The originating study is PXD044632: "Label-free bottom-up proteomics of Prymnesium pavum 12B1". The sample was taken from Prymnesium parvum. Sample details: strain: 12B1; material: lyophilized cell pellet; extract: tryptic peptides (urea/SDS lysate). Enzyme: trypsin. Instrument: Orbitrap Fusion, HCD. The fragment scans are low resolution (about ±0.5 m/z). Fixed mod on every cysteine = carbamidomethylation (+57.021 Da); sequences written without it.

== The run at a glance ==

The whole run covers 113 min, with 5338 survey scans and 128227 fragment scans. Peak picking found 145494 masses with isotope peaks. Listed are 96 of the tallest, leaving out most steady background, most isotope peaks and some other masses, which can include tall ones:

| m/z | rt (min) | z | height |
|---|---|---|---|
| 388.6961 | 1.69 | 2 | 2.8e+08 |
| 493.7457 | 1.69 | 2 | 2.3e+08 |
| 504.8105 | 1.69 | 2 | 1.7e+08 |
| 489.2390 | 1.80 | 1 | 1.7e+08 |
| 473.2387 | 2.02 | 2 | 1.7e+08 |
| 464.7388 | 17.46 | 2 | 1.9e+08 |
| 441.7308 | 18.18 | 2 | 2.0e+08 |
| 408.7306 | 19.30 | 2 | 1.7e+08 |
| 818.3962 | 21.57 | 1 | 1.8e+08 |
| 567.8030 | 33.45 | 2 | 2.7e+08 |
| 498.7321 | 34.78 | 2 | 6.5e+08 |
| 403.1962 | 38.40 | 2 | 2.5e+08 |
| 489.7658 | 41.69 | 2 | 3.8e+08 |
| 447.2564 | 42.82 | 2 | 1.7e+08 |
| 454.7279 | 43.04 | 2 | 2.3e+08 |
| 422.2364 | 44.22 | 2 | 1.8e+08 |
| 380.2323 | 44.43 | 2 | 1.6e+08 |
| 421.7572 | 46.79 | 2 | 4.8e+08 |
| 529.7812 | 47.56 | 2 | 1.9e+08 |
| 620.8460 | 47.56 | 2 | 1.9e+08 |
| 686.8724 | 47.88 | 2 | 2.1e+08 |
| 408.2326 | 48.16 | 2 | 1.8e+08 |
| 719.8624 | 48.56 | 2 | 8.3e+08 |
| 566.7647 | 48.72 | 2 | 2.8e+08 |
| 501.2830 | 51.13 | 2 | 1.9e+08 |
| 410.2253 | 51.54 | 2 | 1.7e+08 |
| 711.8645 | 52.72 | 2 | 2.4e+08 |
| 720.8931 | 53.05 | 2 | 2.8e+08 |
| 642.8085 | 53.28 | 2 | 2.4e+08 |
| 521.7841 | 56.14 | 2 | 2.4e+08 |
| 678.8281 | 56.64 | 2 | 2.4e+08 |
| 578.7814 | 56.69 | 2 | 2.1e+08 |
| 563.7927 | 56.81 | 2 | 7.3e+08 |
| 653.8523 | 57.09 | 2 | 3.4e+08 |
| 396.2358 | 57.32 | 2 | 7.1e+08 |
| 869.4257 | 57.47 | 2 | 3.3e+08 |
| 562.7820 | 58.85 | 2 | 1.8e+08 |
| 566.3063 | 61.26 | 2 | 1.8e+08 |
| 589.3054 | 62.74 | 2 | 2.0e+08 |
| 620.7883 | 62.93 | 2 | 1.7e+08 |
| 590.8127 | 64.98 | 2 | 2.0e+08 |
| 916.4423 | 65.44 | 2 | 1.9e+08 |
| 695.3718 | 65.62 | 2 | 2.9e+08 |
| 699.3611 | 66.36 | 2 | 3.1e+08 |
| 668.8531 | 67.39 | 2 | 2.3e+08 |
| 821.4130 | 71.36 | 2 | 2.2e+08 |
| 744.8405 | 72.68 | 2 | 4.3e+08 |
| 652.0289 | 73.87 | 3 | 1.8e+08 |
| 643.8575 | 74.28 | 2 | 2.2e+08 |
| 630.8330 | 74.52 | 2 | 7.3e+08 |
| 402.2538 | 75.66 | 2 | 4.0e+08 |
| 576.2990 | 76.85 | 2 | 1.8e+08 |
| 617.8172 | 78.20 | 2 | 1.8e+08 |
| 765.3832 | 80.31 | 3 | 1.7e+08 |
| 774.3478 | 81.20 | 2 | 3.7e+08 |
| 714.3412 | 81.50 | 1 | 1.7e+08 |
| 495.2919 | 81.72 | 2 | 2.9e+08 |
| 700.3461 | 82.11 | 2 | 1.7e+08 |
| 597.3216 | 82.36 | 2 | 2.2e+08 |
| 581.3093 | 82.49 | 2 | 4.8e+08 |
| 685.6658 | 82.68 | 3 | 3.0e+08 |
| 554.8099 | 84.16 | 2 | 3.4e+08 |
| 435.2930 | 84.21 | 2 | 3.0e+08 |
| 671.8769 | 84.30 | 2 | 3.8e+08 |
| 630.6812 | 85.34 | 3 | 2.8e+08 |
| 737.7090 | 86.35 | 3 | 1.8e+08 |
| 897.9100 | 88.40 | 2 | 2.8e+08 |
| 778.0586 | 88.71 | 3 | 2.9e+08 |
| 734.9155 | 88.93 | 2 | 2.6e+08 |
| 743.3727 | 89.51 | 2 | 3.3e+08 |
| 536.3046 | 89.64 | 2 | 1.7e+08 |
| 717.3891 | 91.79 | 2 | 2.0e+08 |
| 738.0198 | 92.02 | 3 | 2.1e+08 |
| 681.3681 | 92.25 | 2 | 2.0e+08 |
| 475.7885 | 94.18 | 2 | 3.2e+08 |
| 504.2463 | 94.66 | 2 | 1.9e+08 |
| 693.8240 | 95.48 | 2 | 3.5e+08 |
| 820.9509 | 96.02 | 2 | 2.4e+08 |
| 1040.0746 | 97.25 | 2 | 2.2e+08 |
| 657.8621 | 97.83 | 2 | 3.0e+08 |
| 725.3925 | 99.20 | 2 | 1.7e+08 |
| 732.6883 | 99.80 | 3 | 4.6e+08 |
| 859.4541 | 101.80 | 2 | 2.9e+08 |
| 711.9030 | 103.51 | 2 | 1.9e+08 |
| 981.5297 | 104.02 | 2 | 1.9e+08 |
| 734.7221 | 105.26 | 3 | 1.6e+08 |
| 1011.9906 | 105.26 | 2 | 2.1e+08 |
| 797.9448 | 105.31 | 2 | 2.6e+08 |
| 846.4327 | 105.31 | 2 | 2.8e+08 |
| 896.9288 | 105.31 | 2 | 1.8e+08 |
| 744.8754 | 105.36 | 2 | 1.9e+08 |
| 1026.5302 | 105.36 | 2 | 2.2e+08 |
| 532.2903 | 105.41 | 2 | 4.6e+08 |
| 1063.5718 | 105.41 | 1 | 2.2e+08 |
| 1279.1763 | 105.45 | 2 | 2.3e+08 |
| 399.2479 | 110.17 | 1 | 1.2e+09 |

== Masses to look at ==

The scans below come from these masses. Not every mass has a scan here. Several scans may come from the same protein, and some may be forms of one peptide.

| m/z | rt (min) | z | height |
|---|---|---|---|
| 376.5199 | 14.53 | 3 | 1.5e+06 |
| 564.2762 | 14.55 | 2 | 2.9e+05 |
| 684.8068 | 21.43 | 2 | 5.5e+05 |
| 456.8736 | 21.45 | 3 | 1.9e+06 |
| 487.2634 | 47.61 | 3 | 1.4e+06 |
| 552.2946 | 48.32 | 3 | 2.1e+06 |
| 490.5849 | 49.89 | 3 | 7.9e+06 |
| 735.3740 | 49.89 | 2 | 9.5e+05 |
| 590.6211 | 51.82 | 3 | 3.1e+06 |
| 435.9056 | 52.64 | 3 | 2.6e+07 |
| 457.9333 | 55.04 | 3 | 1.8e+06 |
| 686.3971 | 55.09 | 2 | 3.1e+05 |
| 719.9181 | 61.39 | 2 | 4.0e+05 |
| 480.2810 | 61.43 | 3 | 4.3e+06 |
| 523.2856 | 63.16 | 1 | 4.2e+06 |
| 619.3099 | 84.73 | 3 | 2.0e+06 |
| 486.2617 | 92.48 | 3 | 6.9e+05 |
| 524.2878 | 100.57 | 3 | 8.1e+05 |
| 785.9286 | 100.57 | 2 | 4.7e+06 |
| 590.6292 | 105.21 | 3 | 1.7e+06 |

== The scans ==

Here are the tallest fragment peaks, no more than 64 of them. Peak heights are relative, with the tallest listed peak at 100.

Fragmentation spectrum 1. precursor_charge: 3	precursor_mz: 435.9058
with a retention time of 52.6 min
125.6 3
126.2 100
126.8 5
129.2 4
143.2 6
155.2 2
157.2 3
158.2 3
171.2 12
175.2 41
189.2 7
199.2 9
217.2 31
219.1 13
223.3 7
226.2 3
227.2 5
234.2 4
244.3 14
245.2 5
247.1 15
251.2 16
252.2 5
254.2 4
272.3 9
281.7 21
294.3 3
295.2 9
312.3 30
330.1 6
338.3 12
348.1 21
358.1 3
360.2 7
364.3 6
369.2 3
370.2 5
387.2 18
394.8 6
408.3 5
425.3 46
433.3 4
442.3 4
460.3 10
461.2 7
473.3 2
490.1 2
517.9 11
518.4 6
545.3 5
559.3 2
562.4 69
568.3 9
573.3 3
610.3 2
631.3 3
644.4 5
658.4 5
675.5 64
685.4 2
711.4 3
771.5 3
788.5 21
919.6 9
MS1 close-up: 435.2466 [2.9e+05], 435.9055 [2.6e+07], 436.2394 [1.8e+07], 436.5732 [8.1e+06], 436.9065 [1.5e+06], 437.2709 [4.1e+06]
Marked peaks: b5+ (562.4), b6+ (675.5), y1+ (175.2), b4++ (217.2), b5++ (281.7), y3+ (387.2), b6++ (338.3), b8++ (460.3), b8+ (919.6), b4+ (433.3), y1-NH3+ (158.2), y5+ (631.3), y1-H2O+ (157.2)
Peptide call: VPVHELEDVLR
Certainty: about even
Protein: C1q domain-containing protein (AB1Y20_002814, A0AB34JA71), if the peptide is right

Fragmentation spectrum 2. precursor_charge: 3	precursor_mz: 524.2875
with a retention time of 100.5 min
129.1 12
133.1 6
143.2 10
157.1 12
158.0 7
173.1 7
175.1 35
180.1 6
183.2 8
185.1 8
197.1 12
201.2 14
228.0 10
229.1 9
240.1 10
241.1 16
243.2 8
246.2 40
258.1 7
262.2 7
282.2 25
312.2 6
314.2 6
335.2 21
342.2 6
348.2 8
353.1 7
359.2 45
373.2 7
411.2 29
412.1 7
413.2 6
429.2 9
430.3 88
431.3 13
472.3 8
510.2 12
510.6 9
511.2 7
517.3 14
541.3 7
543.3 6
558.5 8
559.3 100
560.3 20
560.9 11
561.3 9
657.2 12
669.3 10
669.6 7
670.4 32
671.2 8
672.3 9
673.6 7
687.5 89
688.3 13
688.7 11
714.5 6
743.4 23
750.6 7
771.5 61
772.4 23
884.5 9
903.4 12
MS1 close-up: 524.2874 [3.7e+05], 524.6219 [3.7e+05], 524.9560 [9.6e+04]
Marked peaks: y5+ (559.3), y6+ (687.5), y4+ (430.3), b8+ (771.5), y3+ (359.2), y2+ (246.2), y1+ (175.1), y6-NH3+ (670.4), a3+ (282.2), b8+ isotope (772.4), y5+ isotope (560.3), y4+ isotope (431.3), b5+ (510.2), b6+ (657.2), y1-H2O+ (157.1), b2+ (197.1), b9+ (884.5), y8++ (429.2), y6-NH3+ isotope (671.2), y5-H2O+ (541.3), y3-NH3+ (342.2), b7+ (714.5)
Peptide call: VPIAEFGGIQEALAR
Certainty: almost certain
Protein: Acyl-coenzyme A dehydrogenase (AB1Y20_016890, A0AB34I9C9)

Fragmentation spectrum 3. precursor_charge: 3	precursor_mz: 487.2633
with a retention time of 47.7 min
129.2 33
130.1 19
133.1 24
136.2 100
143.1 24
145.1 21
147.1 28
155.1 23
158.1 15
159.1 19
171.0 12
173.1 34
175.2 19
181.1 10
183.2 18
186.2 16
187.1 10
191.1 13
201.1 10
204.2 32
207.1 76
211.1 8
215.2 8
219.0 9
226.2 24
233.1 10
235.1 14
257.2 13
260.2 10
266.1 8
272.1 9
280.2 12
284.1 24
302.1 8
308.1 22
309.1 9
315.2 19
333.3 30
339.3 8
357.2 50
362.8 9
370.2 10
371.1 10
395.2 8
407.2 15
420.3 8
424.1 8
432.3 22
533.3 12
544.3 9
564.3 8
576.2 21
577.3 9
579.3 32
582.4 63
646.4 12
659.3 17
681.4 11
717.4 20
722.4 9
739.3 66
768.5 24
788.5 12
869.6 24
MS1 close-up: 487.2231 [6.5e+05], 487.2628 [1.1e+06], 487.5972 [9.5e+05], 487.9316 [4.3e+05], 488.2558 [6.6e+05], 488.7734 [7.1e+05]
Marked peaks: y5+ (582.4), y3+ (357.2), a2+ (173.1), y1+ (147.1), y7+ (768.5), b3-H2O+ (284.1), y8+ (869.6), y6+ (681.4), y2+ (260.2), b2+ (201.1), y10++ (544.3), y3-H2O+ (339.3), y5-H2O+ (564.3), b3+ (302.1)
Peptide call: EATASMTSVPKPLK
Certainty: almost certain
Protein: 26S proteasome non-ATPase regulatory subunit 2 homolog (AB1Y20_005134, A0AB34J3F8)

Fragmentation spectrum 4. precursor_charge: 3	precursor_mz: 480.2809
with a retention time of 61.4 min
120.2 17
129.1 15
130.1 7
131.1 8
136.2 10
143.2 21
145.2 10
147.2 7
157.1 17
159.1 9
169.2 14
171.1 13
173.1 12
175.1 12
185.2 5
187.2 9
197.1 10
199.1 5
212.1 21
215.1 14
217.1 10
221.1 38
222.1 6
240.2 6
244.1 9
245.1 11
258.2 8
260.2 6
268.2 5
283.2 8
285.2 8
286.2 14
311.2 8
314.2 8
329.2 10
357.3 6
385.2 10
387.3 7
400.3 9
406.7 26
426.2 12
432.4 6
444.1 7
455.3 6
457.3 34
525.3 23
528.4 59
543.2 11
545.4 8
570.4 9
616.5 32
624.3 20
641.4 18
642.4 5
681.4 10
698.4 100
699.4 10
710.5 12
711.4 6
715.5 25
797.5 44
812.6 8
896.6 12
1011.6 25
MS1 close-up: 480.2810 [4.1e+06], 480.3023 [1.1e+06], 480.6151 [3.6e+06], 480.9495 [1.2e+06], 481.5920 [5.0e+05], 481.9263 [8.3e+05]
Marked peaks: y7+ (698.4), y5+ (528.4), y8+ (797.5), y4+ (457.3), y10+ (1011.6), b6-H2O+ (525.3), b7-H2O+ or y6-NH3+ (624.3), y6+ (641.4), b2+ (157.1), a2+ or y1-H2O+ (129.1), y9+ (896.6), b6+ (543.2), y7-NH3+ (681.4), b4+ (329.2), y7+ isotope (699.4), y2+ (244.1), y3+ (400.3), b4-H2O+ (311.2), b3+ (258.2), y1+ (147.2), b3-H2O+ (240.2)
Peptide call: VGTAVDVVGLAGRPK
Certainty: almost certain
Protein: 26S proteasome non-ATPase regulatory subunit 2 homolog (AB1Y20_005134, A0AB34J3F8)

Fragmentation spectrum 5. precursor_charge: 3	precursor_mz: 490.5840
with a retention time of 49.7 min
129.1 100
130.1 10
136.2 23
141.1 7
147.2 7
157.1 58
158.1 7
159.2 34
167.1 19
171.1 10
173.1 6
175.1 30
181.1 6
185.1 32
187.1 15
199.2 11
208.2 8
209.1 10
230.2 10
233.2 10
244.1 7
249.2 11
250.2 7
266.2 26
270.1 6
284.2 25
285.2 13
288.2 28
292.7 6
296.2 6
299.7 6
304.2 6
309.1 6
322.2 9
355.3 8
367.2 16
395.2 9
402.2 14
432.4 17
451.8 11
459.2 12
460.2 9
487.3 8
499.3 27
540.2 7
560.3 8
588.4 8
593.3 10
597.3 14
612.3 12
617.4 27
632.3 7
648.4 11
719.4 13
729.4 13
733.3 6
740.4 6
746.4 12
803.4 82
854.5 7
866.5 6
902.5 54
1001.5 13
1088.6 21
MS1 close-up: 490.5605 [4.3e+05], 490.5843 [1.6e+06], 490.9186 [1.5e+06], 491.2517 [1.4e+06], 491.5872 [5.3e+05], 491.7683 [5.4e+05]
Marked peaks: a2+ (129.1), y7+ (803.4), b2+ (157.1), y8+ (902.5), y1+ (175.1), y5+ (617.4), y10+ (1088.6), y7++ (402.2), y6-NH3+ (729.4), y9+ (1001.5), y3+ (459.2), y6+ (746.4), y8++ (451.8), b13++ or y12-H2O++ (648.4), y11++ (593.3), y3++ (230.2), y2+ (322.2), y4+ (560.3), y5++ (309.1), y2-H2O+ (304.2)
Peptide call: GVQPSVVGEGTHFR
Certainty: almost certain
Protein: Prohibitin (AB1Y20_019084, A0AB34JQD1)

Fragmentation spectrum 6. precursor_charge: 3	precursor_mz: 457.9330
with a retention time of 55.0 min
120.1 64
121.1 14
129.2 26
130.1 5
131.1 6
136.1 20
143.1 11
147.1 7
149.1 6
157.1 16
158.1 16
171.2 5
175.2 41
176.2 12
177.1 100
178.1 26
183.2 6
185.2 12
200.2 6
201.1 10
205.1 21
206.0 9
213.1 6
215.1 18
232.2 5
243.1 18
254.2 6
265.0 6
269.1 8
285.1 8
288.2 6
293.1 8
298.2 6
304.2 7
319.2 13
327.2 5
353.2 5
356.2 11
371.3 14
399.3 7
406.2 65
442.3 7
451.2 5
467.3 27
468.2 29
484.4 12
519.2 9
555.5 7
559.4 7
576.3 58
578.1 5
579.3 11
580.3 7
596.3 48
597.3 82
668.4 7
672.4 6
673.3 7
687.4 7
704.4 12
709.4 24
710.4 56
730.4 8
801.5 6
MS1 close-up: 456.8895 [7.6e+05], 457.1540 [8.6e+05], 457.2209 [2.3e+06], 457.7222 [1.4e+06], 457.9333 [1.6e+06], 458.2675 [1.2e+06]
Marked peaks: b5+ (597.3), y4+ (406.2), y6+ (576.3), y1+ (175.2), b4-NH3+ (467.3), y2-NH3+ (215.1), b4++ (243.1), y1-H2O+ (157.1), b3+ (371.3), y3+ (319.2), y7+ (704.4), y5+ (519.2), b6+ (668.4), y7-NH3+ (687.4), y2+ (232.2)
Peptide call: LKELLAQGISSGR
Certainty: almost certain
Protein: Eukaryotic translation initiation factor 3 subunit C (AB1Y20_020245, A0AB34JWN6)

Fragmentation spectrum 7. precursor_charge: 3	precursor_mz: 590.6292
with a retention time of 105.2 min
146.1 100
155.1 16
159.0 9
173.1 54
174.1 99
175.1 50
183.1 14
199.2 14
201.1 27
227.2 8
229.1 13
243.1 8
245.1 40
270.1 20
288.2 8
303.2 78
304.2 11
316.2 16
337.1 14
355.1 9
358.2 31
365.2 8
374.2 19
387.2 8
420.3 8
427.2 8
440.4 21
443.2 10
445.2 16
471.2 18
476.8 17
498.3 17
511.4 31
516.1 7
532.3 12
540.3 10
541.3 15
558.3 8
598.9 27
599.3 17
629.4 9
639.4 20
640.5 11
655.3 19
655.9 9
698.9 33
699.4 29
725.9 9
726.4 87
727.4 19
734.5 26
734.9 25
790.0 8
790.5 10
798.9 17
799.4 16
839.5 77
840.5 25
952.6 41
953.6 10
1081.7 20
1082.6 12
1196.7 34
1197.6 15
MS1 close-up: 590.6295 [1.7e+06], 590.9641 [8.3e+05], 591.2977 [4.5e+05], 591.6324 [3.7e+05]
Marked peaks: a1+ (146.1), b1+ (174.1), y6+ (726.4), b2+ or y2+ (303.2), y7+ (839.5), y1+ (175.1), y8+ (952.6), y10+ (1196.7), y12++ (698.9), y4+ (511.4), y10++ (598.9), y13++ or b13++ (734.5), y7+ isotope (840.5), y3+ (440.4), y5+ (639.4), y9+ (1081.7), y11++ (655.3), y6+ isotope (727.4), b3+ (374.2), y8++ (476.8), y14++ (799.4), y9++ (541.3), y10+ isotope (1197.6), y9+ isotope (1082.6), y5+ isotope (640.5), b4-H2O+ (443.2), y8+ isotope (953.6), y7++ (420.3)
Peptide call: (ac)-MEASLDELLSQAHKR
Certainty: almost certain
Protein: ER membrane protein complex subunit 2 (AB1Y20_023105, A0AB34JD48)

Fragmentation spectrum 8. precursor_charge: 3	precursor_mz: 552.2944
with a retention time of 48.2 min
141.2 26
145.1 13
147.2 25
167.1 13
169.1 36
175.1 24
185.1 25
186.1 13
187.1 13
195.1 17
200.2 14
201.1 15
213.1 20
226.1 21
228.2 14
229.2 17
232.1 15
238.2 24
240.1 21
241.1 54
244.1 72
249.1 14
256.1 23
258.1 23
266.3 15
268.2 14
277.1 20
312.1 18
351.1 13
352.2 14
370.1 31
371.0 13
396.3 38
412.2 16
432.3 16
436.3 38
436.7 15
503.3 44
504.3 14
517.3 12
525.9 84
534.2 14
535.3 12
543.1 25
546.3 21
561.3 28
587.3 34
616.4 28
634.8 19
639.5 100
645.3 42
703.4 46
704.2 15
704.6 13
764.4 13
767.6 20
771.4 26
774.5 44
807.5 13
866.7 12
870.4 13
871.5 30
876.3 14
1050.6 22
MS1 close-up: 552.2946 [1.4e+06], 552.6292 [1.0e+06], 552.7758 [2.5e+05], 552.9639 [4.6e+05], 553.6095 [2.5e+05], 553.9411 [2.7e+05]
Marked peaks: y6+ (639.5), y10++ (525.9), y2+ (244.1), b2-NH3+ (241.1), b5-H2O+ (587.3), b3-NH3+ (370.1), y11++ (561.3), b7-H2O+ (771.4), y1+ (147.2), b2+ (258.1), y10+ (1050.6), b2-H2O+ (240.1), y2-H2O+ (226.1), y7+ (767.6), y12++ (634.8), b4+ (534.2), y14++ (764.4), y8+ (866.7)
Peptide call: QEEFAPSVKPAVQPK
Certainty: almost certain
Protein: Eukaryotic translation initiation factor 3 subunit C (AB1Y20_020245, A0AB34JWN6)

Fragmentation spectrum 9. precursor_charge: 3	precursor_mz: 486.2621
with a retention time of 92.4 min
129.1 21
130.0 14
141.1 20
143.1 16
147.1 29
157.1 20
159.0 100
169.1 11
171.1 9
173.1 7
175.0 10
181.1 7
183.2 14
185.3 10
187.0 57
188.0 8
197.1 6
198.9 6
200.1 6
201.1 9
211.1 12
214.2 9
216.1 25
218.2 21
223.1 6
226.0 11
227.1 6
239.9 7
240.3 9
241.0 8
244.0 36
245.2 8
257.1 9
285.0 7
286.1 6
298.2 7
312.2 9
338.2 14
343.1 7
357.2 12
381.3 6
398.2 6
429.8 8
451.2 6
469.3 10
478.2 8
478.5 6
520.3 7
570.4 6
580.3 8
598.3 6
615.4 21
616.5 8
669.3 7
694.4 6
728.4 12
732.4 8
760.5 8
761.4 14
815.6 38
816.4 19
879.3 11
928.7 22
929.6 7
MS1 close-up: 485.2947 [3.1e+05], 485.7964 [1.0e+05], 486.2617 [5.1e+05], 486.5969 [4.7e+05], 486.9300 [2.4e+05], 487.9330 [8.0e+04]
Marked peaks: a2+ (159.0), b2+ (187.0), y7+ (815.6), y1+ (147.1), y8+ (928.7), y2+ (218.2), y1-H2O+ (129.1), y5+ (615.4), y7+ isotope (816.4), y6+ (728.4), b2-H2O+ (169.1), y5+ isotope (616.5), y4+ (478.2), y4++ (239.9), y8+ isotope (929.6), y5-NH3+ (598.3), y2-H2O+ (200.1)
Peptide call: DAVNELSLHFLAK
Certainty: almost certain
Protein: T-complex protein 1 subunit delta (AB1Y20_014636, A0AB34IE59)

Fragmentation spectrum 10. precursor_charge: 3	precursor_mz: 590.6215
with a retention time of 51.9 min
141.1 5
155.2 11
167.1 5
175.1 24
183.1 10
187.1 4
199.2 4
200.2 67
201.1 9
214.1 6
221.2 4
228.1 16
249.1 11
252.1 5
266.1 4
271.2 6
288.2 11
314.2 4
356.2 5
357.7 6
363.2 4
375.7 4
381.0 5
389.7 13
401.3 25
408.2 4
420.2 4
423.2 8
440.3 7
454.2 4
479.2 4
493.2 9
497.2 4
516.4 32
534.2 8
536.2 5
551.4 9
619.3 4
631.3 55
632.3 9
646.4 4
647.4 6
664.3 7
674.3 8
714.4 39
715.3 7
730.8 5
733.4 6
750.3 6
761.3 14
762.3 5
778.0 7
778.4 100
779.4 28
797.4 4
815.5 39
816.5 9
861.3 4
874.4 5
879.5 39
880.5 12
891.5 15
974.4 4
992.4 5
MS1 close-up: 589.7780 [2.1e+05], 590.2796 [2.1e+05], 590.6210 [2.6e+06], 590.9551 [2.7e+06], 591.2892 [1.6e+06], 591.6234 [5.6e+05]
Marked peaks: y6+ (778.4), a2+ (200.2), y5+ (631.3), y7+ (879.5), y4+ (516.4), y6+ isotope (779.4), y3+ (401.3), y1+ (175.1), b2+ (228.1), b8+ (891.5), y6-NH3+ or b7-NH3+ (761.3), b7++ or y6++ (389.7), y7+ isotope (880.5), y2+ (288.2), y5+ isotope (632.3), b4+ (493.2), y7++ (440.3), b6+ (664.3), y2-NH3+ (271.2), b6-NH3+ (647.4), b8-NH3+ (874.4), b3+ (356.2)
Peptide call: NIQHNGNITM(ox)DDIIR
Certainty: almost certain
Protein: 60S ribosomal protein L12 (AB1Y20_010517, A0AB34IRQ7)

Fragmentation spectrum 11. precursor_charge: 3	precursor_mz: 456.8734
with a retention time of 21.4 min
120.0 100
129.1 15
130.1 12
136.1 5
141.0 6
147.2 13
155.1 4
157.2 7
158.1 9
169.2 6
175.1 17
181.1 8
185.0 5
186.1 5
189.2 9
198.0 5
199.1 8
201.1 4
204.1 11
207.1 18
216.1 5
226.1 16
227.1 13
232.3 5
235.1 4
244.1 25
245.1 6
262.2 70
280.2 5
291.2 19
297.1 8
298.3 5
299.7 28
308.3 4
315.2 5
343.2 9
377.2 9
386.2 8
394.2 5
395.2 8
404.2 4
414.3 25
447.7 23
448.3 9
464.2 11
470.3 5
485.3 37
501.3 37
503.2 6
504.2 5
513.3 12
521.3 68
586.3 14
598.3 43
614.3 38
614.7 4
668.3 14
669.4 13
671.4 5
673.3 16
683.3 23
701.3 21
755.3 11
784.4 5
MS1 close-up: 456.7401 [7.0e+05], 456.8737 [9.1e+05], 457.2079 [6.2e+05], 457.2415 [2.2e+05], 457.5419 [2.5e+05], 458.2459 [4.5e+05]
Marked peaks: imm F (120.0), y2+ (262.2), y5+ (521.3), b6+ (614.3), b5+ (485.3), y2-H2O+ (244.1), b4+ (414.3), b7-H2O+ (683.3), b7+ (701.3), y1+ (175.1), a1+ (129.1), y6+ (668.3), y4+ (464.2), y7+ (755.3), y3++ (189.2), y1-NH3+ (158.1), y3+ (377.2), b3+ (343.2), a4+ (386.2), y1-H2O+ (157.2), y5-H2O+ (503.2), a3+ (315.2), a2+ (186.1)
Peptide call: RGEAAESFGSDSR
Certainty: almost certain
Protein: ENTH domain-containing protein (AB1Y20_016550, A0AB34ID40)

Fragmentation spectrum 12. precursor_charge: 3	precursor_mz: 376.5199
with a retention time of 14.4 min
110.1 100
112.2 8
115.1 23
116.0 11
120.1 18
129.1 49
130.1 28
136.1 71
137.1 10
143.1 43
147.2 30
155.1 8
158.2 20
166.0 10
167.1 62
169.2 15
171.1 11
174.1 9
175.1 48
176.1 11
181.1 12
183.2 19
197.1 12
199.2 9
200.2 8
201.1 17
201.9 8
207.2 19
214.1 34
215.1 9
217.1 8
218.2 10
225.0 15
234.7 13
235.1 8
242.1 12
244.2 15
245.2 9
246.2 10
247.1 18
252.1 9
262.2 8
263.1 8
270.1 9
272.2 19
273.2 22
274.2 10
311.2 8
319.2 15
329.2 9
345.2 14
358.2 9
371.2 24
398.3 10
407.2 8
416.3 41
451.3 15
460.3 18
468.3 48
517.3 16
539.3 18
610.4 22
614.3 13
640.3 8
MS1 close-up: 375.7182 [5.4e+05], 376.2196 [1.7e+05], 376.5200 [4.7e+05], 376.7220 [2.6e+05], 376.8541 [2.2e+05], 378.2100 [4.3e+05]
Marked peaks: imm H (110.1), y1-H2O+ (129.1), y4+ (416.3), y6+++ (214.1), y1+ (147.2), y3+ (319.2), b2-H2O+ (242.1), y2+ (218.2), y6+ (640.3)
Peptide call: QMEVSHPTAK
Certainty: almost certain
Protein: T-complex protein 1 subunit delta (AB1Y20_014636, A0AB34IE59)

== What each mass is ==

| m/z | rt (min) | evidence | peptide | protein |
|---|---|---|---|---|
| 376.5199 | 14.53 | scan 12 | QMEVSHPTAK | T-complex protein 1 subunit delta (A0AB34IE59) |
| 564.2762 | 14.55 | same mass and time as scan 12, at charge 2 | QMEVSHPTAK | T-complex protein 1 subunit delta (A0AB34IE59) |
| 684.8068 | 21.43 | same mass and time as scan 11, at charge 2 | RGEAAESFGSDSR | ENTH domain-containing protein (A0AB34ID40) |
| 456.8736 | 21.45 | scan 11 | RGEAAESFGSDSR | ENTH domain-containing protein (A0AB34ID40) |
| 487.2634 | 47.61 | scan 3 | EATASMTSVPKPLK | 26S proteasome non-ATPase regulatory subunit 2 homolog (A0AB34J3F8) |
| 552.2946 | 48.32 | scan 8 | QEEFAPSVKPAVQPK | Eukaryotic translation initiation factor 3 subunit C (A0AB34JWN6) |
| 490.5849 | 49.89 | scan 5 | GVQPSVVGEGTHFR | Prohibitin (A0AB34JQD1) |
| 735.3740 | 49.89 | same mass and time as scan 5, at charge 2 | GVQPSVVGEGTHFR | Prohibitin (A0AB34JQD1) |
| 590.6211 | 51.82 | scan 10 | NIQHNGNITM(ox)DDIIR | 60S ribosomal protein L12 (A0AB34IRQ7) |
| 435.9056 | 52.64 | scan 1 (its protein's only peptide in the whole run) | VPVHELEDVLR (only a guess) | C1q domain-containing protein (A0AB34JA71), if the peptide is right (rests on one peptide) |
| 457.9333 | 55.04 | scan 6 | LKELLAQGISSGR | Eukaryotic translation initiation factor 3 subunit C (A0AB34JWN6) |
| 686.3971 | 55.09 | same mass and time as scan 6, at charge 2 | LKELLAQGISSGR | Eukaryotic translation initiation factor 3 subunit C (A0AB34JWN6) |
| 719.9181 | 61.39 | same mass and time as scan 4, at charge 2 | VGTAVDVVGLAGRPK | 26S proteasome non-ATPase regulatory subunit 2 homolog (A0AB34J3F8) |
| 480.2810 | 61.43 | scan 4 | VGTAVDVVGLAGRPK | 26S proteasome non-ATPase regulatory subunit 2 homolog (A0AB34J3F8) |
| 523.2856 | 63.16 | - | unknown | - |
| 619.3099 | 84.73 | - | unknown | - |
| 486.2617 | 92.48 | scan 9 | DAVNELSLHFLAK | T-complex protein 1 subunit delta (A0AB34IE59) |
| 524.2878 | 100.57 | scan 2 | VPIAEFGGIQEALAR | Acyl-coenzyme A dehydrogenase (A0AB34I9C9) |
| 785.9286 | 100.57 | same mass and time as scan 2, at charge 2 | VPIAEFGGIQEALAR | Acyl-coenzyme A dehydrogenase (A0AB34I9C9) |
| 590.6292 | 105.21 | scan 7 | (ac)-MEASLDELLSQAHKR | ER membrane protein complex subunit 2 (A0AB34JD48) |

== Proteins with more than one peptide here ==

- Scans 3 and 4: 2 peptides of 26S proteasome non-ATPase regulatory subunit 2 homolog (AB1Y20_005134, A0AB34J3F8). These scans cover residues 68-81 and 848-862 of its 930 residues.
- Scans 6 and 8: 2 peptides of Eukaryotic translation initiation factor 3 subunit C (AB1Y20_020245, A0AB34JWN6). These scans cover residues 230-244 and 647-659 of its 985 residues.
- Scans 9 and 12: 2 peptides of T-complex protein 1 subunit delta (AB1Y20_014636, A0AB34IE59). These scans cover residues 88-97 and 317-329 of its 548 residues.